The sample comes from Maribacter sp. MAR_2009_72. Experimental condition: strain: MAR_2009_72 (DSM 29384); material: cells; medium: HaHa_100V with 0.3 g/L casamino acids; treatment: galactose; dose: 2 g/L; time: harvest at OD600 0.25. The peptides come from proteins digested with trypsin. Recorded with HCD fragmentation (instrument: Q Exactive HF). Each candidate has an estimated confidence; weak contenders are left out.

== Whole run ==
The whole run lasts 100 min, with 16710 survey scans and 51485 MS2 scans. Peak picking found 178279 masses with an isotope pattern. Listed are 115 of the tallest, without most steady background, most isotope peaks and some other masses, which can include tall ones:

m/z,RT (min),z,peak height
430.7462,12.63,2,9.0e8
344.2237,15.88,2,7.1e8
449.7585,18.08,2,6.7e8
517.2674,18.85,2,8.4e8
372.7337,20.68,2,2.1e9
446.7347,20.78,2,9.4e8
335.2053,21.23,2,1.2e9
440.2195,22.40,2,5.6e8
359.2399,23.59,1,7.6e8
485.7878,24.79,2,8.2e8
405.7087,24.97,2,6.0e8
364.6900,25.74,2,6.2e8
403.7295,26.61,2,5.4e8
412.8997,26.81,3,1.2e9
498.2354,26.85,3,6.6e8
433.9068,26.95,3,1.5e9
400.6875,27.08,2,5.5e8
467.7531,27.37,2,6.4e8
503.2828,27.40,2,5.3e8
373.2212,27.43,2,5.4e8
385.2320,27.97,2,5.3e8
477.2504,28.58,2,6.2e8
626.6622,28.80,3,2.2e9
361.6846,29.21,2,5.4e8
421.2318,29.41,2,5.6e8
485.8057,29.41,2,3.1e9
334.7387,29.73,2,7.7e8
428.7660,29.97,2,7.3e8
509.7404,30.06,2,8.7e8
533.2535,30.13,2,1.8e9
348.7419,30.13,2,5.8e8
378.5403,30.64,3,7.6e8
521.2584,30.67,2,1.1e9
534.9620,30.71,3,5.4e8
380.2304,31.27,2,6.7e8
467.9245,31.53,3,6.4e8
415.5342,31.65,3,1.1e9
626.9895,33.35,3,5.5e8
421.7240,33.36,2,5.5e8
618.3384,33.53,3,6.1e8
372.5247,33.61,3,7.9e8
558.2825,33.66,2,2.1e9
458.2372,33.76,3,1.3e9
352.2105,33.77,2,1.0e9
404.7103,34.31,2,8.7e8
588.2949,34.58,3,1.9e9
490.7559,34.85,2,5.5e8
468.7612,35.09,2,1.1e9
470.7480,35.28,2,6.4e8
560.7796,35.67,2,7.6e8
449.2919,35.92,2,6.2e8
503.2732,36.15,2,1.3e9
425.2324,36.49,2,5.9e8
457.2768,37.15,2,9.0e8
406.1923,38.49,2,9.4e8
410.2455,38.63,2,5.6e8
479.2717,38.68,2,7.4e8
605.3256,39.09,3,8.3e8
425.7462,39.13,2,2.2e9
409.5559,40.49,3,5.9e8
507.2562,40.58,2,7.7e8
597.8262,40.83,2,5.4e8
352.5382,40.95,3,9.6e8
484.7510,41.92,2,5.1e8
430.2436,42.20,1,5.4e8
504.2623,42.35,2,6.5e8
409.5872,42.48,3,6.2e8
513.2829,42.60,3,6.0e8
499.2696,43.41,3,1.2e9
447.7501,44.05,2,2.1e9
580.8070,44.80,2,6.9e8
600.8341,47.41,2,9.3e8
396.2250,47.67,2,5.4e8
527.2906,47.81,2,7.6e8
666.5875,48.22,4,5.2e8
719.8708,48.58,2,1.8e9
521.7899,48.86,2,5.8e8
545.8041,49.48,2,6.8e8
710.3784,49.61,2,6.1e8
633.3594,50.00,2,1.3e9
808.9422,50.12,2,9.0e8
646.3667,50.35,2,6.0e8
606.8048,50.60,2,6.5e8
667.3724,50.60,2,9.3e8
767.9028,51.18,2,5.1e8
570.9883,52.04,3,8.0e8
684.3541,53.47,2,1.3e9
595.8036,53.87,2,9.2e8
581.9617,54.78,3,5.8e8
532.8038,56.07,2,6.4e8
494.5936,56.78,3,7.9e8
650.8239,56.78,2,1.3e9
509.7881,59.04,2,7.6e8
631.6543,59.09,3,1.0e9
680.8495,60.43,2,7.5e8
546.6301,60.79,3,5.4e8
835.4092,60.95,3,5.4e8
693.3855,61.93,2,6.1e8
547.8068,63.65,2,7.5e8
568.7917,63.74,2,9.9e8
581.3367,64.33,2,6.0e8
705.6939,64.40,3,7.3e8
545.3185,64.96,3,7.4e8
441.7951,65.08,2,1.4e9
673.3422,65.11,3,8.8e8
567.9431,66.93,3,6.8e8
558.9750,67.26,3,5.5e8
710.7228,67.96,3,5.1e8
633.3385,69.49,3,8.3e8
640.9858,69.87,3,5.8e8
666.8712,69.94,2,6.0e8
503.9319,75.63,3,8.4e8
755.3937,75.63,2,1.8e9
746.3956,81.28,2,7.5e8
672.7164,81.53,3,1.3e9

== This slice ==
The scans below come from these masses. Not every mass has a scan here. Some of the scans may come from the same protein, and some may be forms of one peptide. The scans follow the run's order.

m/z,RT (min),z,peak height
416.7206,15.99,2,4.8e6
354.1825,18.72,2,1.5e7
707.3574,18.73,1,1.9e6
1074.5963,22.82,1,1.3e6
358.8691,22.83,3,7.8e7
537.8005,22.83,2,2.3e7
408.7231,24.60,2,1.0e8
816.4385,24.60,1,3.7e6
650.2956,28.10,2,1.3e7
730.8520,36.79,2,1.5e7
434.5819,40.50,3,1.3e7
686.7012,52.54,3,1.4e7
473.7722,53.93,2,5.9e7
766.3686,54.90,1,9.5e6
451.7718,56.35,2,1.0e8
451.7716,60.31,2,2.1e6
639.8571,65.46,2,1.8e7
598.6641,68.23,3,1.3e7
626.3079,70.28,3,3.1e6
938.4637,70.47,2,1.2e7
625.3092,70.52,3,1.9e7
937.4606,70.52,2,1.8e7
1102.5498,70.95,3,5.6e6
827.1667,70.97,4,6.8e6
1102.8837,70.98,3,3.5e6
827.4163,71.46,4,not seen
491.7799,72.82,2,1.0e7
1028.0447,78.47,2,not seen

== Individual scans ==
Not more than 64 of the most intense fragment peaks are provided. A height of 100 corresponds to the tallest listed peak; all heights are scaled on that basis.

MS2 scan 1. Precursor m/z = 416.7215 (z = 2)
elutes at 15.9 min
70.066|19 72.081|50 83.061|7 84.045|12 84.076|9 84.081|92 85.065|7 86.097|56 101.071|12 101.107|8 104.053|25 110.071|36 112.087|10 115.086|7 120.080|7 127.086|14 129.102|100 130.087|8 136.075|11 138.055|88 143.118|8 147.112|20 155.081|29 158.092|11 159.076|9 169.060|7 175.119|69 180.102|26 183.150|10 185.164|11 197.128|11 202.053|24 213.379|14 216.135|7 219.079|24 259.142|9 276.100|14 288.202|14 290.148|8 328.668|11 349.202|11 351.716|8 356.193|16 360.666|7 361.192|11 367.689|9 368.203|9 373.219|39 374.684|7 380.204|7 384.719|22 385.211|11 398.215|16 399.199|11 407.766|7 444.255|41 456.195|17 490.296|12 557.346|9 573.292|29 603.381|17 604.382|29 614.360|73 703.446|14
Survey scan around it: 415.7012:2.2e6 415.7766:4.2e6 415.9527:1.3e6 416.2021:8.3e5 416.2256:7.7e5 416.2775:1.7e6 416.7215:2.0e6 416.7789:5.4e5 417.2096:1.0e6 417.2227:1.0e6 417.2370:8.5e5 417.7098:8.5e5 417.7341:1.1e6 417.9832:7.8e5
Assigned peaks: 175.119 y1 +R | 373.219 y3 +PT | 444.255 y4 +A | 614.360 y6 +GL | 219.079 b2 +AM(ox) | 276.100 b3 +G | 158.092 y1-NH3 | 259.142 y2-NH3 | 356.193 y3-NH3 | 155.081 b2-CH4SO | 384.719 precursor-CH4SO^2 | 70.066 imm P | 86.097 imm L/I | 104.053 imm M | 112.087 imm R-NH3
Likeliest peptide: AM(ox)GLAPTR - almost certain
Source protein: Quinol:cytochrome c oxidoreductase membrane protein (SAMN05192540_1745, A0A1H4MUJ7, Maribacter dokdonensis)

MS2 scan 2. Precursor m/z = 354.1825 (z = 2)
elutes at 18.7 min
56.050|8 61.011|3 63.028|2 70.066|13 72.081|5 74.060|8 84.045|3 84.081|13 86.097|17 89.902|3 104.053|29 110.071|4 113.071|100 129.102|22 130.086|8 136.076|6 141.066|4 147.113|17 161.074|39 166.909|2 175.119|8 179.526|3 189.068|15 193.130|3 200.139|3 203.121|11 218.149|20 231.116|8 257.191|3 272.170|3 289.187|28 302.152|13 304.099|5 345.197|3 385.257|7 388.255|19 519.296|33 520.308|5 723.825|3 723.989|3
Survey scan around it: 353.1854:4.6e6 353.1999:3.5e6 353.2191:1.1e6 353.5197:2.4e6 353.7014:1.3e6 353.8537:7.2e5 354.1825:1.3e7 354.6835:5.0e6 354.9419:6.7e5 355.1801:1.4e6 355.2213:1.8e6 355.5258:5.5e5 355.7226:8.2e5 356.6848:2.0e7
Assigned peaks: 147.113 y1 +K | 218.149 y2 +A | 289.187 y3 +A | 388.255 y4 +V | 519.296 y5 +M | 189.068 b2 +GM | 129.102 y1-H2O | 130.086 y1-NH3 | 200.139 y2-H2O | 161.074 a2 | 203.121 int(MV-CO) | 231.116 int(MV) | 302.152 int(MVA) | 72.081 imm V | 84.081 imm K-NH3 | 104.053 imm M
Likeliest peptide: GMMVAAK - almost certain
Source protein: Amidohydrolase (CJ263_14890, A0A223V945, Maribacter cobaltidurans)

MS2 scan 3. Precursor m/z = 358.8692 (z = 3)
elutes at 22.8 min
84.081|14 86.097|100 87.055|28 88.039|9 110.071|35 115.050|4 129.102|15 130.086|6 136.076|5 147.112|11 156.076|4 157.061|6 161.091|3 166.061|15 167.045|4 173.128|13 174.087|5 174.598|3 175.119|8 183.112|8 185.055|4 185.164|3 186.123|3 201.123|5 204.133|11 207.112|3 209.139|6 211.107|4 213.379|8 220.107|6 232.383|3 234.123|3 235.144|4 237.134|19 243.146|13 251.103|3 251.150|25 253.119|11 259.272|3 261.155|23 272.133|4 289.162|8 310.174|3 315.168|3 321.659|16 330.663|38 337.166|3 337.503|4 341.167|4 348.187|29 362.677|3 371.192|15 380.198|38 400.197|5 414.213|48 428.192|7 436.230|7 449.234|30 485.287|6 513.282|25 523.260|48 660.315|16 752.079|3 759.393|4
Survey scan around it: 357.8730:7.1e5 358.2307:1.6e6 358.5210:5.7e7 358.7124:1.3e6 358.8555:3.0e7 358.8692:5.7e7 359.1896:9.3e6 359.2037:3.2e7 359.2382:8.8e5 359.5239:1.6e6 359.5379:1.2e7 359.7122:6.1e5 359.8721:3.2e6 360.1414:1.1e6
Assigned peaks: 147.112 y1 +K | 204.133 y2 +G | 261.155 y3 +G | 348.187 y4 +S | 174.598 y4^2 | 449.234 y5 +T | 251.150 b2 +IH | 414.213 b3 +Y | 513.282 b4 +V | 129.102 y1-H2O | 130.086 y1-NH3 | 186.123 y2-H2O | 243.146 y3-H2O | 485.287 a4 | 87.055 int(GG-CO) | 115.050 int(GG) | 400.197 int(HYV) | 84.081 imm K-NH3 | 86.097 imm L/I | 110.071 imm H | 136.076 imm Y
Likeliest peptide: IHYVITSGGK - almost certain
Source protein: Amidohydrolase (CJ263_14890, A0A223V945, Maribacter cobaltidurans)
Likely co-fragmented peptide: NSIVHSFNR [z=3] - 175.119 y1 | 289.162 y2 | 315.168 b3 | 436.230 y3 | 523.260 y4 | 660.315 y5 | 759.393 y6

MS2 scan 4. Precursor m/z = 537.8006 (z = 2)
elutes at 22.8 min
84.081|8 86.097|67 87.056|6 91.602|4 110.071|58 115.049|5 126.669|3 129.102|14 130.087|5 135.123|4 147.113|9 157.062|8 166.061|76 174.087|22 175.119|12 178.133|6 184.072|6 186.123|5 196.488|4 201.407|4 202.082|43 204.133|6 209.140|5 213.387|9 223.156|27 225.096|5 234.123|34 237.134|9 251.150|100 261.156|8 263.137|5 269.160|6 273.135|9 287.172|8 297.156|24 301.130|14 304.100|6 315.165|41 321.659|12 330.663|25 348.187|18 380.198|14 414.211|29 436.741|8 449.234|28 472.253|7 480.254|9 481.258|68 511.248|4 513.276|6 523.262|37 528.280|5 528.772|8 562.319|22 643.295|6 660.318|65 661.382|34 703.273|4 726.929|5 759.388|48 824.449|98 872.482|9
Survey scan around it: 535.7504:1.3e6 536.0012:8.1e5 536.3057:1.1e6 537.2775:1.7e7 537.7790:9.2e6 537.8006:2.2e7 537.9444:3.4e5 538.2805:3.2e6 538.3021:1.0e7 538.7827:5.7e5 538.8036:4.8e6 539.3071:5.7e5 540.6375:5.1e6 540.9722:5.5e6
Same neutral mass as scan 3, at another charge and at about the same time. Shared peaks include scan 3's b2, b3, b4, y1, y2, y3, y4 and y5.
Assigned peaks: 147.113 y1 +K | 204.133 y2 +G | 261.156 y3 +G | 348.187 y4 +S | 449.234 y5 +T | 562.319 y6 +I | 661.382 y7 +V | 824.449 y8 +Y | 481.258 y9^2 +H | 251.150 b2 +IH | 414.211 b3 +Y | 513.276 b4 +V | 129.102 y1-H2O | 130.087 y1-NH3 | 186.123 y2-H2O | 472.253 y9-H2O^2 | 223.156 a2 | 87.056 int(GG-CO) | 115.049 int(GG) | 263.137 int(YV) | 273.135 int(HY-CO) | 301.130 int(HY) | 84.081 imm K-NH3 | 86.097 imm L/I | 110.071 imm H
Likeliest peptide: IHYVITSGGK - almost certain
Source protein: Amidohydrolase (CJ263_14890, A0A223V945, Maribacter cobaltidurans)
Likely co-fragmented peptide: NSIVHSFNR [z=2] - 175.119 y1 | 202.082 b2 | 315.165 b3 | 523.262 y4 | 660.318 y5 | 759.388 y6

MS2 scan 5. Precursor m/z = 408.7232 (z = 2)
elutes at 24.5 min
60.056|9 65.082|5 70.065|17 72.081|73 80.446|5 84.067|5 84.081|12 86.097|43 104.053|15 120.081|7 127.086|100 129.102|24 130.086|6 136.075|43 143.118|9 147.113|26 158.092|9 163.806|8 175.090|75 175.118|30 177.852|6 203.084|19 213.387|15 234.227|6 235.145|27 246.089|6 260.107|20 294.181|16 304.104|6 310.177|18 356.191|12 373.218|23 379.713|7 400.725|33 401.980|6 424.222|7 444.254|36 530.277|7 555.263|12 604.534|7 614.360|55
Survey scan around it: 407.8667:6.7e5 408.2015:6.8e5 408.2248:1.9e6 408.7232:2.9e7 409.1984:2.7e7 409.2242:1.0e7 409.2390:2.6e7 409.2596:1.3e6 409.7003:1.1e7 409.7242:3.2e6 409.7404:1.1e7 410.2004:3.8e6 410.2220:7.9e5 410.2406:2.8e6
Relative to scan 1, this peptide measures about 16.00 Da lighter. Shared peaks include scan 1's y1, y3, y4 and y6. Moved by the same mass: that scan's b2 to 203.084, b3 to 260.107.
Assigned peaks: 175.118 y1 +R | 373.218 y3 +PT | 444.254 y4 +A | 614.360 y6 +GL | 203.084 b2 +AM | 260.107 b3 +G | 158.092 y1-NH3 | 356.191 y3-NH3 | 175.090 a2 | 70.065 imm P | 86.097 imm L/I | 104.053 imm M
Likeliest peptide: AMGLAPTR - almost certain
Source protein: Quinol:cytochrome c oxidoreductase membrane protein (SAMN05192540_1745, A0A1H4MUJ7, Maribacter dokdonensis)

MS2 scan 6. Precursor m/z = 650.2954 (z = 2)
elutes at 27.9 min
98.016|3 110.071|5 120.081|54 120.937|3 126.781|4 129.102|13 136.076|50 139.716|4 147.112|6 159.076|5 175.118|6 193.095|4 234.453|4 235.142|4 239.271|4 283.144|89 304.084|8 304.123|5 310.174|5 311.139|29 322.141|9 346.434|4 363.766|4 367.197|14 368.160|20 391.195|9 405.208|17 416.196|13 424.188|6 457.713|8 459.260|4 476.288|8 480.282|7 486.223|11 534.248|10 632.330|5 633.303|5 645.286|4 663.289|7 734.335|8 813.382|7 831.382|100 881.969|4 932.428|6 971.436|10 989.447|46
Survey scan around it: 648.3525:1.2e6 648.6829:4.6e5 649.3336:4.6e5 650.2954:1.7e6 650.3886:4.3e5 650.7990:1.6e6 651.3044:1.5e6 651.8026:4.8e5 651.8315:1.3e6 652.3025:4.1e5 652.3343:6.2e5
Assigned peaks: 147.112 y1 +K | 405.208 y5 | 534.248 y6 +E | 663.289 y7 +E | 734.335 y8 +A | 831.382 y9 +P | 416.196 y9^2 | 932.428 y10 +T | 989.447 y11 +G | 311.139 b2 +FY | 368.160 b3 +G | 129.102 y1-H2O | 645.286 y7-H2O | 813.382 y9-H2O | 457.713 y10-H2O^2 | 971.436 y11-H2O | 486.223 y11-H2O^2 | 283.144 a2 | 159.076 int(GT) | 322.141 int(YGT) | 120.081 imm F | 136.076 imm Y
Likeliest peptide: FYGTPAEEGGSGK - almost certain
Source protein: Amidohydrolase (CJ263_14890, A0A223V945, Maribacter cobaltidurans)

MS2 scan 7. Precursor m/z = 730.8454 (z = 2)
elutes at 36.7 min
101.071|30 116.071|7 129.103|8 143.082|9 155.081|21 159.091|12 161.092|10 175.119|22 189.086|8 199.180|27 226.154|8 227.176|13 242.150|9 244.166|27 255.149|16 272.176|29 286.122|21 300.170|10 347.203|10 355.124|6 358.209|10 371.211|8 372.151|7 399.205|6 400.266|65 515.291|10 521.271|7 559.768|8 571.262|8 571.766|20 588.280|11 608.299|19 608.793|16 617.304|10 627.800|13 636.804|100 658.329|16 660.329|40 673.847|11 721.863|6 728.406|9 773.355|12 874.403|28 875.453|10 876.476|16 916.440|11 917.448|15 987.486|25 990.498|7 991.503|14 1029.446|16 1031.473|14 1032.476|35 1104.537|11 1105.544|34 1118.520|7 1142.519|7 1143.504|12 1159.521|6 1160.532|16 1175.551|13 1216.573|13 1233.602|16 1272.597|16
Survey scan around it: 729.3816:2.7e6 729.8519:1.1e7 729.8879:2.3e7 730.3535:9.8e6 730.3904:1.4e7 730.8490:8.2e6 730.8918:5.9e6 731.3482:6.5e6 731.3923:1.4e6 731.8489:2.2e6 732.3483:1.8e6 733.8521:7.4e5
Assigned peaks: 244.166 y2 +PK | 358.209 y3 +N | 521.271 y4 +Y | 658.329 y5 +H | 773.355 y6 +D | 874.403 y7 +T | 987.486 y8 +L | 1118.520 y9 +M | 559.768 y9^2 | 1175.551 y10 +G | 588.280 y10^2 | 1272.597 y11 +P | 636.804 y11^2 | 189.086 b2 +ST | 129.103 y1-H2O | 226.154 y2-H2O | 627.800 y11-H2O^2 | 161.092 a2 | 286.122 int(PGM) | 399.205 int(PGML)
Likeliest peptide: STPGMLTDHYNPK - almost certain

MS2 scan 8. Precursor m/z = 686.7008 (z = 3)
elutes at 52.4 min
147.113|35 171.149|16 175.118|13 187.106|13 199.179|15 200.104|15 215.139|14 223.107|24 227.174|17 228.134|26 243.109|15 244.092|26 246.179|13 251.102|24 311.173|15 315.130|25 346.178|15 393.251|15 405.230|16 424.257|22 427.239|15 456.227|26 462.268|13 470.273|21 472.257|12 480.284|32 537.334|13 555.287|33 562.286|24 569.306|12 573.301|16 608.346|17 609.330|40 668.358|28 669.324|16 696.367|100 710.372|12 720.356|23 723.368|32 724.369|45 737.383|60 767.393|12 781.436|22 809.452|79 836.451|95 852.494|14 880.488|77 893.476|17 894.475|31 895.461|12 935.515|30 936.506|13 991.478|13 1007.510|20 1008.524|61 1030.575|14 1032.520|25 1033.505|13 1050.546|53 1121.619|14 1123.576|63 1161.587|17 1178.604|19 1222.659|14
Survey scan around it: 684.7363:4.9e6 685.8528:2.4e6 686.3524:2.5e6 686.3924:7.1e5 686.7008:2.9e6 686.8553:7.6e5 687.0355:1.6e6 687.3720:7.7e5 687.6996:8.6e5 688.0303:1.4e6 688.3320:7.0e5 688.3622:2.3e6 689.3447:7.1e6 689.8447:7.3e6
Assigned peaks: 147.113 y1 +K | 246.179 y2 +V | 393.251 y3 +F | 480.284 y4 +S | 609.330 y5 +E | 737.383 y6 +Q | 836.451 y7 +V | 935.515 y8 +V | 1050.546 y9 +D | 1178.604 y10 +Q | 470.273 b4 | 696.367 b6 +PE | 809.452 b7 +L | 405.230 b7^2 | 880.488 b8 +A | 1123.576 b10 +QD | 562.286 b10^2 | 462.268 y4-H2O | 720.356 y6-NH3 | 1161.587 y10-NH3 | 171.149 a2 | 852.494 a8 | 200.104 int(AQ) | 228.134 int(VQ) | 244.092 int(QD) | 315.130 int(AQD)
Likeliest peptide: VVRDPELAQDVVQESFVK - almost certain
Source protein: RNA polymerase sigma factor (SAMN05192540_0251, A0A1H4JAV4, Maribacter dokdonensis)

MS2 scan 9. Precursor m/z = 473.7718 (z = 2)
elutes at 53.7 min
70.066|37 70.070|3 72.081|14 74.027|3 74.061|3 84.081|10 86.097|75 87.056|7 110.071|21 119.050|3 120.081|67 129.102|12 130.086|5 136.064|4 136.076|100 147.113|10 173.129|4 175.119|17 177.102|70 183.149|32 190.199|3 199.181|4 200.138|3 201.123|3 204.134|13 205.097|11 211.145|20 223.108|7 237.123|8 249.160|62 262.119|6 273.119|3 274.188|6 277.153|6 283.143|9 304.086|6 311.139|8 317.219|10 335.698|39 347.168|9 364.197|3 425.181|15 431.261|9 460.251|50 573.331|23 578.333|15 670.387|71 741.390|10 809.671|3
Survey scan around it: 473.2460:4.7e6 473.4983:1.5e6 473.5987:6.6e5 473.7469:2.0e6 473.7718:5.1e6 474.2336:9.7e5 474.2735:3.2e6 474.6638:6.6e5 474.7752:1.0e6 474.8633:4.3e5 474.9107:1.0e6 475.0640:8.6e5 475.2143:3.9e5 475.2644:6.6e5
Assigned peaks: 175.119 y1 +R | 347.168 y3 +GD | 460.251 y4 +L | 573.331 y5 +L | 670.387 y6 +P | 335.698 y6^2 | 277.153 b2 +YI | 273.119 y2-NH3 | 249.160 a2 | 183.149 int(IP-CO) | 211.145 int(IP) | 70.066 imm P | 86.097 imm L/I | 136.076 imm Y
Likeliest peptide: YIPLLGDR - almost certain
Source protein: Amidohydrolase (CJ263_14890, A0A223V945, Maribacter cobaltidurans)

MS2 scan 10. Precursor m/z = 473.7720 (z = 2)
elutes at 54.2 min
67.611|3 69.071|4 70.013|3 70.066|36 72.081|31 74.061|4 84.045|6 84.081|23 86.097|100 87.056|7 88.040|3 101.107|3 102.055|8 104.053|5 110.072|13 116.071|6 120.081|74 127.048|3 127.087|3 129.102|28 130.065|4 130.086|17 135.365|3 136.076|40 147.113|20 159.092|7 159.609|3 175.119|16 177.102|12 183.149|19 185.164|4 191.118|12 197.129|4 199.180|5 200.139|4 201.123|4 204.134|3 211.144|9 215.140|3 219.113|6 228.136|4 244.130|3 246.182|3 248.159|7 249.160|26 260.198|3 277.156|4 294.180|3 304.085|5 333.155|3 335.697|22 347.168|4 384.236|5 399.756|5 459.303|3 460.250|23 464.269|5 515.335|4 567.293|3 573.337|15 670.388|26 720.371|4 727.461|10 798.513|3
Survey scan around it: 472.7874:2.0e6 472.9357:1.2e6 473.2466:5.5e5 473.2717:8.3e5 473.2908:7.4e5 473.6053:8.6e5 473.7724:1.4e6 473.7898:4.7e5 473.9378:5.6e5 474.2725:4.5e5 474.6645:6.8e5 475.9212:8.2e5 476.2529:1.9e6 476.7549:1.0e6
Same precursor as scan 9. Recurring here: that scan's b2, y1, y3, y4, y5, y6 and y6^2.
Assigned peaks: 175.119 y1 +R | 347.168 y3 +GD | 460.250 y4 +L | 573.337 y5 +L | 670.388 y6 +P | 335.697 y6^2 | 277.156 b2 +YI | 249.160 a2 | 183.149 int(IP-CO) | 211.144 int(IP) | 70.066 imm P | 86.097 imm L/I | 88.040 imm D | 136.076 imm Y
Likeliest peptide: YIPLLGDR - highly likely
Source protein: Amidohydrolase (CJ263_14890, A0A223V945, Maribacter cobaltidurans)

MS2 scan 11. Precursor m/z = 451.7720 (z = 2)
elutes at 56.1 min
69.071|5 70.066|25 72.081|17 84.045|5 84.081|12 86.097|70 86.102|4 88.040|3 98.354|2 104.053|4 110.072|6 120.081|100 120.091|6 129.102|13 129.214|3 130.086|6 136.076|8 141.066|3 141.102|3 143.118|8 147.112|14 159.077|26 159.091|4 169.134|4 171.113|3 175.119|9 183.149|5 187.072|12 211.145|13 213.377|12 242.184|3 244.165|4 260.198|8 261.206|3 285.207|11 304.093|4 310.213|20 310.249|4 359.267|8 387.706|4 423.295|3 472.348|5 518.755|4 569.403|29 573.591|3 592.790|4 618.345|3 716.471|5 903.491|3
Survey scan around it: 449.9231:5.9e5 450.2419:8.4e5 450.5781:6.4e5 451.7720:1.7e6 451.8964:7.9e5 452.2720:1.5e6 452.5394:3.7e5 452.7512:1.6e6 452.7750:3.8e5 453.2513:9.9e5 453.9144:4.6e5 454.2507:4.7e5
Assigned peaks: 147.112 y1 +K | 260.198 y2 +I | 359.267 y3 +V | 472.348 y4 +I | 569.403 y5 +P | 285.207 y5^2 | 716.471 y6 +F | 187.072 b2 +DA | 129.102 y1-H2O | 130.086 y1-NH3 | 88.040 a1 | 159.077 a2 | 183.149 int(PI-CO) | 211.145 int(PI) | 310.213 int(PIV) | 423.295 int(PIVI) | 70.066 imm P | 72.081 imm V | 84.081 imm K-NH3 | 86.097 imm L/I | 120.081 imm F
Likeliest peptide: DAFPIVIK - almost certain

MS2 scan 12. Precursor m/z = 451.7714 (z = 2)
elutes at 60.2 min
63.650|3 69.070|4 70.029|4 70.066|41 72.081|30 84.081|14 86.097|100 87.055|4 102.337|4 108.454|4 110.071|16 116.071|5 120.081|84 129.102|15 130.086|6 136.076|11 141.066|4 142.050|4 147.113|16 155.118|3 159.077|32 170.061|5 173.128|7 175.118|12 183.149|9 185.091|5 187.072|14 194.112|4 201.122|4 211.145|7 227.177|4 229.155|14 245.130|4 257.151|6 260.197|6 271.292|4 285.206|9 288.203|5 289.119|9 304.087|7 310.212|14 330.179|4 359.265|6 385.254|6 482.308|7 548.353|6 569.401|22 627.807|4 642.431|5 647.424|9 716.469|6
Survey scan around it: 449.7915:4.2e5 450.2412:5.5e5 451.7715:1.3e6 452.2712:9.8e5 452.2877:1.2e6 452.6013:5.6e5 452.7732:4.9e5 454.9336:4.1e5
Same precursor as scan 11, but 4 min later. Recurring here: that scan's b2, y1, y2, y3, y5, y5^2 and y6.
Assigned peaks: 147.113 y1 +K | 260.197 y2 +I | 359.265 y3 +V | 569.401 y5 +PI | 285.206 y5^2 | 716.469 y6 +F | 187.072 b2 +DA | 129.102 y1-H2O | 130.086 y1-NH3 | 159.077 a2 | 183.149 int(PI-CO) | 211.145 int(PI) | 245.130 int(FP) | 310.212 int(PIV) | 70.066 imm P | 72.081 imm V | 84.081 imm K-NH3 | 86.097 imm L/I | 120.081 imm F
Likeliest peptide: DAFPIVIK - highly likely

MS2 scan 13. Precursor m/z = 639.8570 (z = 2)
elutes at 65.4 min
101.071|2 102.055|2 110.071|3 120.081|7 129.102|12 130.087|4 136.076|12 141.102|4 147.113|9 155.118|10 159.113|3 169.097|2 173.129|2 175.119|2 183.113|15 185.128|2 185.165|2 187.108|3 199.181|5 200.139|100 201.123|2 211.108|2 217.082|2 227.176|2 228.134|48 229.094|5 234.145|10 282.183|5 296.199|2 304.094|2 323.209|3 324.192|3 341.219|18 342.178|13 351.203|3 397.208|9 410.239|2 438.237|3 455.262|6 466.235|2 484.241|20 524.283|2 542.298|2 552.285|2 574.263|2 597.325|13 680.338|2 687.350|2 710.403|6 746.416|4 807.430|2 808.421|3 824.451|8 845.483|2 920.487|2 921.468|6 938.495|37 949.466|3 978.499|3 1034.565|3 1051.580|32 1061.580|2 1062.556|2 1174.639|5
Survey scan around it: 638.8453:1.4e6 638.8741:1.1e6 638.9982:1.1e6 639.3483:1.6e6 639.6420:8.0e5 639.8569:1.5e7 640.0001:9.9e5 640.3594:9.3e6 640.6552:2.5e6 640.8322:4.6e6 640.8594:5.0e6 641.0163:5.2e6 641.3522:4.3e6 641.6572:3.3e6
Assigned peaks: 147.113 y1 +K | 234.145 y2 +S | 397.208 y3 +Y | 484.241 y4 +S | 597.325 y5 +L | 710.403 y6 +L | 824.451 y7 +N | 938.495 y8 +N | 1051.580 y9 +I | 228.134 b2 +NL | 341.219 b3 +I | 455.262 b4 +N | 129.102 y1-H2O | 130.087 y1-NH3 | 466.235 y4-H2O | 807.430 y7-NH3 | 920.487 y8-H2O | 921.468 y8-NH3 | 211.108 b2-NH3 | 323.209 b3-H2O | 324.192 b3-NH3 | 438.237 b4-NH3 | 200.139 a2 | 173.129 int(LS-CO) | 183.113 int(LS-H2O) | 199.181 int(LI-CO) | 201.123 int(LS) | 227.176 int(LI) | 229.094 int(NN) | 342.178 int(INN) | 136.076 imm Y
Likeliest peptide: NLINNLLSYSK - almost certain

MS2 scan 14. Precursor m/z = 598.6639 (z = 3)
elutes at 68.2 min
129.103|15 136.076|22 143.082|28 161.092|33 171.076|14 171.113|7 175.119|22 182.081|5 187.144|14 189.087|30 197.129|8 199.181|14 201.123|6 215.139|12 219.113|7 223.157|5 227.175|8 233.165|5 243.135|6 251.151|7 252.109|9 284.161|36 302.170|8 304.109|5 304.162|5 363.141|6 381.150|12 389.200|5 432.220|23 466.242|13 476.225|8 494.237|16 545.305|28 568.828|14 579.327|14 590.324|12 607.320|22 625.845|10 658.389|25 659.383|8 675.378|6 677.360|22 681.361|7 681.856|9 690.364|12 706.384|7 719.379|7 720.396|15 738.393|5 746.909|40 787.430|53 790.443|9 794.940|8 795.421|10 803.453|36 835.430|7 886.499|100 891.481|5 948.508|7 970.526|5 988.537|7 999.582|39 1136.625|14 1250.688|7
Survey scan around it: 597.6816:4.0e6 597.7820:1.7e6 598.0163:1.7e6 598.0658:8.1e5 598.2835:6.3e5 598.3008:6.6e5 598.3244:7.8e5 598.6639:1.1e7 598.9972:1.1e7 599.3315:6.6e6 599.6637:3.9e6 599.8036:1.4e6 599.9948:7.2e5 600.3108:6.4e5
Assigned peaks: 175.119 y1 +R | 304.162 y2 +E | 432.220 y3 +Q | 545.305 y4 +L | 658.389 y5 +L | 787.430 y6 +E | 886.499 y7 +V | 999.582 y8 +I | 568.828 y9^2 +H | 1250.688 y10 +N | 625.845 y10^2 | 690.364 y11^2 +E | 746.909 y12^2 +L | 803.453 y13^2 +L | 189.087 b2 +ST | 302.170 b3 +L | 681.361 y11-H2O^2 | 681.856 y11-NH3^2 | 738.393 y12-NH3^2 | 794.940 y13-NH3^2 | 171.076 b2-H2O | 284.161 b3-H2O | 389.200 b7-H2O^2 | 161.092 a2 | 187.144 int(TL-CO) | 197.129 int(TL-H2O) | 199.181 int(LL-CO) | 215.139 int(TL) | 223.157 int(HI-CO) | 227.175 int(LL) | 243.135 int(LE) | 251.151 int(HI) | 252.109 int(NH) | 363.141 int(ENH-H2O) | 381.150 int(ENH) | 494.237 int(LENH)
Likeliest peptide: STLLENHIVELLQER - almost certain
Source protein: RNA polymerase sigma factor (SAMN05192540_0251, A0A1H4JAV4, Maribacter dokdonensis)
Likely co-fragmented peptide: TGLSFTLSPTLSSSLGAR [z=3] - 590.324 y6 | 677.360 y7 | 720.396 b7 | 790.443 y8 | 988.537 y10

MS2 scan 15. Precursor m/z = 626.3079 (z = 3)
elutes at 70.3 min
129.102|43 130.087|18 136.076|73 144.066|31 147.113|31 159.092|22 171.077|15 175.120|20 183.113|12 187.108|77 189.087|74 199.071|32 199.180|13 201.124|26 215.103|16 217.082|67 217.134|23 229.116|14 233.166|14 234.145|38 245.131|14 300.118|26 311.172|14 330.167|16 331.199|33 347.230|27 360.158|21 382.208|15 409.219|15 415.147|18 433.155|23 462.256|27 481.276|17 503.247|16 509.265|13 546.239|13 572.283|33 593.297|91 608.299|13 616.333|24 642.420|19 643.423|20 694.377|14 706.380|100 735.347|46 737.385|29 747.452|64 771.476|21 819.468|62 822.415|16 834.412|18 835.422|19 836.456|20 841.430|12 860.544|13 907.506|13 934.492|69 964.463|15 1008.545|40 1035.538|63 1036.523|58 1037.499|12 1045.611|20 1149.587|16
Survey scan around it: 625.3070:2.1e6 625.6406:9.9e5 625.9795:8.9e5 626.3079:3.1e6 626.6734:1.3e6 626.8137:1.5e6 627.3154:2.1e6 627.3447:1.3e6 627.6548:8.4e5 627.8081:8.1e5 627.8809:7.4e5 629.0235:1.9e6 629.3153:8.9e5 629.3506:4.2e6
Assigned peaks: 175.120 y1 +R | 409.219 y3 +YA | 572.283 y4 +Y | 735.347 y5 +Y | 834.412 y6 +V | 382.208 b4 | 481.276 b5 +V | 822.415 b8-H2O | 136.076 imm Y | 835.422 y6 isotope
Likeliest peptide: APNVVPDFAEVYYYAR as its M+3 isotope - highly likely
Source protein: Amidohydrolase (CJ263_14890, A0A223V945, Maribacter cobaltidurans)

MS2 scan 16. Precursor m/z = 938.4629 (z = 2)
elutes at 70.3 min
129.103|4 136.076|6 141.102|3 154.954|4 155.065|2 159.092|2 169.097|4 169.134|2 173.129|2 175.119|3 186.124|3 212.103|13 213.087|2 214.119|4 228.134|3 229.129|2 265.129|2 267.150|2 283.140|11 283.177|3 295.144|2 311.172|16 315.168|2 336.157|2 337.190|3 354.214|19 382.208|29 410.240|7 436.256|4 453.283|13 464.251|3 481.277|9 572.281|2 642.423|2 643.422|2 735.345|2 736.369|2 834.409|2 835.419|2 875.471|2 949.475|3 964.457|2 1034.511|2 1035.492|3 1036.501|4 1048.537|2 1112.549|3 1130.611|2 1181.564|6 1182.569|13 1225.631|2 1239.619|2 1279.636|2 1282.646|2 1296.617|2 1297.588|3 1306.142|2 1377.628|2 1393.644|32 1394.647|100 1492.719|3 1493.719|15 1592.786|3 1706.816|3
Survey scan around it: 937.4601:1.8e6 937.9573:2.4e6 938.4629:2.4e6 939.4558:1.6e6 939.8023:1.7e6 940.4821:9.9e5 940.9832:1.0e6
Assigned peaks: 175.119 y1 +R | 572.281 y4 +YYA | 735.345 y5 +Y | 834.409 y6 +V | 1181.564 y9 +FAE | 1393.644 y11 +PD | 1492.719 y12 +V | 169.097 b2 +AP | 283.140 b3 +N | 382.208 b4 +V | 481.277 b5 +V | 229.129 y2-NH3 | 265.129 b3-H2O | 464.251 b5-NH3 | 141.102 a2 | 354.214 a4 | 453.283 a5 | 311.172 int(PNV) | 410.240 int(PNVV) | 136.076 imm Y | 835.419 y6 isotope | 1182.569 y9 isotope | 1394.647 y11 isotope | 1493.719 y12 isotope
Likeliest peptide: APNVVPDFAEVYYYAR as its M+2 isotope - almost certain
Source protein: Amidohydrolase (CJ263_14890, A0A223V945, Maribacter cobaltidurans)

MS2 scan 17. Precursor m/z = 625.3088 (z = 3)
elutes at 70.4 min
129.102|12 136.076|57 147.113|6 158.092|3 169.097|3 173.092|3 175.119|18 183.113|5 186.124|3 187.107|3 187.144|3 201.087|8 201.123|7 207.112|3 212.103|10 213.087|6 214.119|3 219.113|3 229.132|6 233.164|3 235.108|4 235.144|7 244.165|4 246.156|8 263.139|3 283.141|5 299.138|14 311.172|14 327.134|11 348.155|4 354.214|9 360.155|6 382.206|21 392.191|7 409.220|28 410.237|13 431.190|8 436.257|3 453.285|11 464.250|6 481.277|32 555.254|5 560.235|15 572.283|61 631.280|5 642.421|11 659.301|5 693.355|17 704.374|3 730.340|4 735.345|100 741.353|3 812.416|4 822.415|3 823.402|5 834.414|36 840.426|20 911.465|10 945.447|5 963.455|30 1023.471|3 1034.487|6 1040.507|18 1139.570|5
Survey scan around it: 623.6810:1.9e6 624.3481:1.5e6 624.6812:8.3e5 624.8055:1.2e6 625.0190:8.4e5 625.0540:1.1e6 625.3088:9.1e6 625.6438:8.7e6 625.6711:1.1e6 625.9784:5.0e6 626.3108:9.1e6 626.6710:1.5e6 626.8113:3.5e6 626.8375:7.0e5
Assigned peaks: 175.119 y1 +R | 246.156 y2 +A | 409.220 y3 +Y | 572.283 y4 +Y | 735.345 y5 +Y | 834.414 y6 +V | 963.455 y7 +E | 1034.487 y8 +A | 169.097 b2 +AP | 283.141 b3 +N | 382.206 b4 +V | 481.277 b5 +V | 693.355 b7 +PD | 840.426 b8 +F | 911.465 b9 +A | 1040.507 b10 +E | 1139.570 b11 +V | 158.092 y1-NH3 | 229.132 y2-NH3 | 392.191 y3-NH3 | 555.254 y4-NH3 | 945.447 y7-H2O | 464.250 b5-NH3 | 822.415 b8-H2O | 823.402 b8-NH3 | 1023.471 b10-NH3 | 354.214 a4 | 453.285 a5 | 173.092 int(AE-CO) | 186.124 int(NV-CO) | 201.087 int(AE) | 207.112 int(YA-CO) | 212.103 int(PN) | 213.087 int(PD) | 214.119 int(NV) | 219.113 int(FA) | 235.108 int(YA) | 235.144 int(VY-CO) | 263.139 int(VY) | 299.138 int(YY-CO) | 311.172 int(PNV) | 327.134 int(YY) | 348.155 int(FAE) | 360.155 int(PDF) | 410.237 int(PNVV) | 431.190 int(PDFA) | 560.235 int(PDFAE) | 659.301 int(PDFAEV) | 136.076 imm Y
Likeliest peptide: APNVVPDFAEVYYYAR - almost certain
Source protein: Amidohydrolase (CJ263_14890, A0A223V945, Maribacter cobaltidurans)

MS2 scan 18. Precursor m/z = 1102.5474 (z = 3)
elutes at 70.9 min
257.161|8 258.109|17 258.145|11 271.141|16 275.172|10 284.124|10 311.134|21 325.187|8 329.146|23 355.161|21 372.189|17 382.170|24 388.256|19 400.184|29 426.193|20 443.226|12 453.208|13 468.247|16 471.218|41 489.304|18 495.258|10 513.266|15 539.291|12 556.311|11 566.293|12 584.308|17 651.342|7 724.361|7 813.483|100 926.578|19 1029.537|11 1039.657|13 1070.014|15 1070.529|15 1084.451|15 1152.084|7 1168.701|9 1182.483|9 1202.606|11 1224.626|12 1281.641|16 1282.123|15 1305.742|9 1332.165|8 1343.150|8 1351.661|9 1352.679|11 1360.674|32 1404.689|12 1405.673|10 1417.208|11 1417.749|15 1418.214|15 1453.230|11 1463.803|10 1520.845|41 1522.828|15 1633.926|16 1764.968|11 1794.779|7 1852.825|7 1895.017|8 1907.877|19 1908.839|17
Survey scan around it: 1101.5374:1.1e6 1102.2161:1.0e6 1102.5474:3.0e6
Assigned peaks: 275.172 y2 +QK | 388.256 y3 +L | 489.304 y4 +T | 813.483 y7 +PNL | 926.578 y8 +L | 1039.657 y9 +L | 1168.701 y10 +E | 1305.742 y11 +H | 1520.845 y14 +GGT | 1633.926 y15 +I | 1352.679 y25^2 | 1418.214 y26^2 +M | 329.146 b4 | 400.184 b5 +A | 471.218 b6 +A | 257.161 y2-H2O | 258.145 y2-NH3 | 311.134 b4-H2O | 382.170 b5-H2O | 453.208 b6-H2O | 372.189 a5 | 443.226 a6 | 258.109 int(AEG) | 325.187 int(LPN)
Likeliest peptide: AAEGAAMGTGTTVDYEM(ox)IGGTHELLPNLTLQK - more likely than not; AAEGAAM(ox)GTGTTVDYEMIGGTHELLPNLTLQK - less likely
Localization is not certain.
Source protein: Amidohydrolase (CJ263_14890, A0A223V945, Maribacter cobaltidurans)

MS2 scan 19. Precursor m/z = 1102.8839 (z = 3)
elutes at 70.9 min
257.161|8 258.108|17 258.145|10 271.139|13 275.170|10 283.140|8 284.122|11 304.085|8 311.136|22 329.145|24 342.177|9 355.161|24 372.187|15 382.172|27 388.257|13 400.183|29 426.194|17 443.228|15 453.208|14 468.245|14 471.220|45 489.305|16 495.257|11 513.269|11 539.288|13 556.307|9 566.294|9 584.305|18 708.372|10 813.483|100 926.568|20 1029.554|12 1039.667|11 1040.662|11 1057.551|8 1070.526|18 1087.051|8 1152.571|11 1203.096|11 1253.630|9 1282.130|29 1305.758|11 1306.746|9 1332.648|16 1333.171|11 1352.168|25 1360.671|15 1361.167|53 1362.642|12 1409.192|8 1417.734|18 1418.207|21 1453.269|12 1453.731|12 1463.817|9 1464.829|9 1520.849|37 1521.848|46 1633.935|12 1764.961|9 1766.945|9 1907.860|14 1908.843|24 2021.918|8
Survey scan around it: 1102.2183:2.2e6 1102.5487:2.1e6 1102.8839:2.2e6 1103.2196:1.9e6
Assigned peaks: 275.170 y2 +QK | 388.257 y3 +L | 489.305 y4 +T | 813.483 y7 +PNL | 926.568 y8 +L | 1039.667 y9 +L | 1305.758 y11 +HE | 1463.817 y13 +GT | 1520.849 y14 +G | 1633.935 y15 +I | 1764.961 y16 +M | 1360.671 y25^2 | 329.145 b4 | 400.183 b5 +A | 471.220 b6 +A | 584.305 b7 +L | 257.161 y2-H2O | 258.145 y2-NH3 | 1352.168 y25-NH3^2 | 311.136 b4-H2O | 382.172 b5-H2O | 453.208 b6-H2O | 566.294 b7-H2O | 372.187 a5 | 443.228 a6 | 556.307 a7 | 258.108 int(AEG) | 1040.662 y9 isotope | 1361.167 y25^2 isotope | 1464.829 y13 isotope | 1521.848 y14 isotope
Likeliest peptide: AAEGAALGTGTTMDYEMIGGTHELLPNLTLQK as its M+3 isotope - highly likely
Source protein: a variant or close relative of Amidohydrolase (CJ263_14890, A0A223V945, Maribacter cobaltidurans)

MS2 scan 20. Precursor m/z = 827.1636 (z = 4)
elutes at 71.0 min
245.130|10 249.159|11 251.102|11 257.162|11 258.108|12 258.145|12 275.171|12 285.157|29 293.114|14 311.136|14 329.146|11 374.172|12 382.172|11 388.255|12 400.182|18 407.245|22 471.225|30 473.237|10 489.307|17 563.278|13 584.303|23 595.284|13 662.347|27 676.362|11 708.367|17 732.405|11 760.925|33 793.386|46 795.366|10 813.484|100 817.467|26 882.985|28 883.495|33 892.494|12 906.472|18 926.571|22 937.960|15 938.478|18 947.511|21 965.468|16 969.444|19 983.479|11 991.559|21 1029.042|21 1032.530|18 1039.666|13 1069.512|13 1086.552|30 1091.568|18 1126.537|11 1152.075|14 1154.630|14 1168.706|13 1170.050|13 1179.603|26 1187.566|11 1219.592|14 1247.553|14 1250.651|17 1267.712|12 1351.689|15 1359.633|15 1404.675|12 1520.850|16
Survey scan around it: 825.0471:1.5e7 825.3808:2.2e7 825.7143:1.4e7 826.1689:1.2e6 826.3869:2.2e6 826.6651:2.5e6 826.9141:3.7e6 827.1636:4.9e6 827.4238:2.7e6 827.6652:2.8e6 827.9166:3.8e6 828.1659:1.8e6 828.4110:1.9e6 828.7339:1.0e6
Assigned peaks: 275.171 y2 +QK | 388.255 y3 +L | 489.307 y4 +T | 813.484 y7 +PNL | 407.245 y7^2 | 926.571 y8 +L | 1168.706 y10 +EL | 1520.850 y14 | 760.925 y14^2 | 817.467 y15^2 +I | 882.985 y16^2 +M | 947.511 y17^2 +E | 1029.042 y18^2 +Y | 1086.552 y19^2 +D | 329.146 b4 | 400.182 b5 +A | 471.225 b6 +A | 257.162 y2-H2O | 258.145 y2-NH3 | 311.136 b4-H2O | 382.172 b5-H2O | 245.130 int(MI) | 258.108 int(AEG) | 293.114 int(YE) | 374.172 int(EMI)
Likeliest peptide: AAEGAAM(ox)GTGTTVDYEMIGGTHELLPNLTLQK - highly likely
Source protein: Amidohydrolase (CJ263_14890, A0A223V945, Maribacter cobaltidurans)
Likely co-fragmented peptide: TSITAFENLLSTAER [z=2] - 563.278 y5 | 676.362 y6 | 1032.530 y9 | 1179.603 y10 | 1351.689 y12

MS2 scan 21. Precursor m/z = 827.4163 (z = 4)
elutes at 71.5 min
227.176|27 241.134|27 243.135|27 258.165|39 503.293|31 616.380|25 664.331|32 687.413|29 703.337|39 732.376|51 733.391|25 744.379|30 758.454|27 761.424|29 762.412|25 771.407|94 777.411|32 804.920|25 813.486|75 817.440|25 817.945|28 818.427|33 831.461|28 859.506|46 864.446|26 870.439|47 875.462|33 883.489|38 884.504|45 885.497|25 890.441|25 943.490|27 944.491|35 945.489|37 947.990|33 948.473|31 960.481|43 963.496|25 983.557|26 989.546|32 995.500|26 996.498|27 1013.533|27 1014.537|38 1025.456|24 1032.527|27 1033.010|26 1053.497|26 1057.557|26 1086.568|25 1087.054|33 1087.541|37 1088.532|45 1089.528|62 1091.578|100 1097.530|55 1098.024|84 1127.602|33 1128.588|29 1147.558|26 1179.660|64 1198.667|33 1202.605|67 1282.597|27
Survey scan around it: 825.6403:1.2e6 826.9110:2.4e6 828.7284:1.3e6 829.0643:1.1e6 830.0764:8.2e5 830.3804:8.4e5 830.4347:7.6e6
Assigned peaks: 813.486 y7 | 1086.568 y19^2 | 1202.605 y21^2 +TM
Likeliest peptide: AAEGAALGTGTTMDYEMIGGTHELLPNLTLQK as its M+3 isotope - about even
Source protein: a variant or close relative of Amidohydrolase (CJ263_14890, A0A223V945, Maribacter cobaltidurans), if the peptide is right

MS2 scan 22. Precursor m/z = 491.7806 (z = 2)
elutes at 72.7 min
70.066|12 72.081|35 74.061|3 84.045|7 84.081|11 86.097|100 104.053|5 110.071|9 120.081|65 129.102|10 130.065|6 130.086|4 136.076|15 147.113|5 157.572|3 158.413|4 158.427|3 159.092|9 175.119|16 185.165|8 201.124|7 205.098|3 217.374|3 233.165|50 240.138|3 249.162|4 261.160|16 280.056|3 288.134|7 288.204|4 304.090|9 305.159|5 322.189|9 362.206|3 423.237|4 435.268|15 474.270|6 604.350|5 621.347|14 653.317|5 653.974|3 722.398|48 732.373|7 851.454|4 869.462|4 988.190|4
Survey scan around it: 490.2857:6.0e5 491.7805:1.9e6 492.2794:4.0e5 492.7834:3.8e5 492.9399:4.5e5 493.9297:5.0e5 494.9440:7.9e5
Assigned peaks: 175.119 y1 +R | 322.189 y2 +F | 435.268 y3 +L | 621.347 y4 +W | 722.398 y5 +T | 869.462 y6 +F | 261.160 b2 +LF | 362.206 b3 +T | 305.159 y2-NH3 | 851.454 y6-H2O | 233.165 a2 | 288.134 int(TW) | 74.061 imm T | 86.097 imm L/I | 120.081 imm F | 159.092 imm W
Likeliest peptide: LFTWLFR - almost certain
Source protein: RNA polymerase sigma factor (SAMN05192540_0251, A0A1H4JAV4, Maribacter dokdonensis)

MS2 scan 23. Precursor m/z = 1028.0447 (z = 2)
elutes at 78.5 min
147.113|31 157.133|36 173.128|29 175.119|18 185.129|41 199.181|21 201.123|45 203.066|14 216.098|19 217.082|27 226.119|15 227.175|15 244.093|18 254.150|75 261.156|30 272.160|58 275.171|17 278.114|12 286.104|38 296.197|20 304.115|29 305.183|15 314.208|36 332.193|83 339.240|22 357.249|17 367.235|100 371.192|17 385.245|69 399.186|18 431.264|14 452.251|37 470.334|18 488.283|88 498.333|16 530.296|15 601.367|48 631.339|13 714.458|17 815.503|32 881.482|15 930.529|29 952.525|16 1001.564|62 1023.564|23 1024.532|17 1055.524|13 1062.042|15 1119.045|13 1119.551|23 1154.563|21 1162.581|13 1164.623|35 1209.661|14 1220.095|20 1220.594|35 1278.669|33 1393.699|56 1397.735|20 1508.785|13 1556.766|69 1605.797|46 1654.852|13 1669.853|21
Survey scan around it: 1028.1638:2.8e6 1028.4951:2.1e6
Assigned peaks: 147.113 y1 +K | 261.156 y2 +N | 332.193 y3 +A | 431.264 y4 +V | 488.283 y5 +G | 601.367 y6 +L | 714.458 y7 +L | 815.503 y8 +T | 930.529 y9 +D | 1001.564 y10 +A | 1164.623 y11 +Y | 1278.669 y12 +N | 1393.699 y13 +D | 1556.766 y14 +Y | 1669.853 y15 +L | 185.129 b2 +AI | 272.160 b3 +S | 385.245 b4 +L | 498.333 b5 +L | 254.150 b3-H2O | 367.235 b4-H2O | 157.133 a2 | 357.249 a4 | 470.334 a5 | 173.128 int(IS-CO) | 199.181 int(LL-CO) | 201.123 int(IS) | 217.082 int(DT) | 227.175 int(LL) | 278.114 int(NY) | 296.197 int(ISL-H2O) | 314.208 int(ISL)
Likeliest peptide: AISLLYDNYADTLLGVANK as its M+1 isotope - almost certain
Source protein: RNA polymerase sigma factor (SAMN05192540_0251, A0A1H4JAV4, Maribacter dokdonensis)

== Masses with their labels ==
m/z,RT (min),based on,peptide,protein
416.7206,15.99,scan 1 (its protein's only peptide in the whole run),AM(ox)GLAPTR,Quinol:cytochrome c oxidoreductase membrane protein (A0A1H4MUJ7) (rests on one peptide)
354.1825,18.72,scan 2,GMMVAAK,Amidohydrolase (A0A223V945)
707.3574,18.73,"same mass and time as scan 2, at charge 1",GMMVAAK,Amidohydrolase (A0A223V945)
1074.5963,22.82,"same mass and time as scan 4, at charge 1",IHYVITSGGK,Amidohydrolase (A0A223V945)
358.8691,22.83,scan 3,IHYVITSGGK,Amidohydrolase (A0A223V945)
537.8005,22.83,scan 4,IHYVITSGGK,Amidohydrolase (A0A223V945)
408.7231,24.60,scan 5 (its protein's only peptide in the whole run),AMGLAPTR,Quinol:cytochrome c oxidoreductase membrane protein (A0A1H4MUJ7) (rests on one peptide)
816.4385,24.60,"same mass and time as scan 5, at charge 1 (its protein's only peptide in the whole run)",AMGLAPTR,Quinol:cytochrome c oxidoreductase membrane protein (A0A1H4MUJ7) (rests on one peptide)
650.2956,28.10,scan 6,FYGTPAEEGGSGK,Amidohydrolase (A0A223V945)
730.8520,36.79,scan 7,STPGMLTDHYNPK,-
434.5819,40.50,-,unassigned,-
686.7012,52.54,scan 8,VVRDPELAQDVVQESFVK,RNA polymerase sigma factor (A0A1H4JAV4)
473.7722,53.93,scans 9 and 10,YIPLLGDR,Amidohydrolase (A0A223V945)
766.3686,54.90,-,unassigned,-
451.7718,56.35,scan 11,DAFPIVIK,-
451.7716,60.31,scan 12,DAFPIVIK,-
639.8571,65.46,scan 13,NLINNLLSYSK,-
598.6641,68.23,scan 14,STLLENHIVELLQER,RNA polymerase sigma factor (A0A1H4JAV4)
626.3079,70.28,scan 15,APNVVPDFAEVYYYAR as its M+3 isotope,Amidohydrolase (A0A223V945)
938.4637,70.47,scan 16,APNVVPDFAEVYYYAR as its M+2 isotope,Amidohydrolase (A0A223V945)
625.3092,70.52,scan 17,APNVVPDFAEVYYYAR,Amidohydrolase (A0A223V945)
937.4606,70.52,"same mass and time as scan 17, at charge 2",APNVVPDFAEVYYYAR,Amidohydrolase (A0A223V945)
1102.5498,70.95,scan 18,AAEGAAMGTGTTVDYEM(ox)IGGTHELLPNLTLQK (site uncertain),Amidohydrolase (A0A223V945)
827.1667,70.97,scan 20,AAEGAAM(ox)GTGTTVDYEMIGGTHELLPNLTLQK,Amidohydrolase (A0A223V945)
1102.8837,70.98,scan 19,AAEGAALGTGTTMDYEMIGGTHELLPNLTLQK as its M+3 isotope,a variant or close relative of Amidohydrolase (A0A223V945)
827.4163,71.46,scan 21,AAEGAALGTGTTMDYEMIGGTHELLPNLTLQK as its M+3 isotope (only a guess),"a variant or close relative of Amidohydrolase (A0A223V945), if the peptide is right"
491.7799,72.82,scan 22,LFTWLFR,RNA polymerase sigma factor (A0A1H4JAV4)
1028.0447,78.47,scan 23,AISLLYDNYADTLLGVANK as its M+1 isotope,RNA polymerase sigma factor (A0A1H4JAV4)

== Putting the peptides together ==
- Scans 2, 3, 4, 6, 9, 10, 15, 16, 17, 18, 19 and 20: 7 peptides of Amidohydrolase (CJ263_14890, A0A223V945, Maribacter cobaltidurans) or of its close relatives. Scan 21 may belong here too.
- Scans 8, 14, 22 and 23: 4 peptides of RNA polymerase sigma factor (SAMN05192540_0251, A0A1H4JAV4, Maribacter dokdonensis). These scans cover residues 2-16, 20-56 and 71-77 of its 187 residues.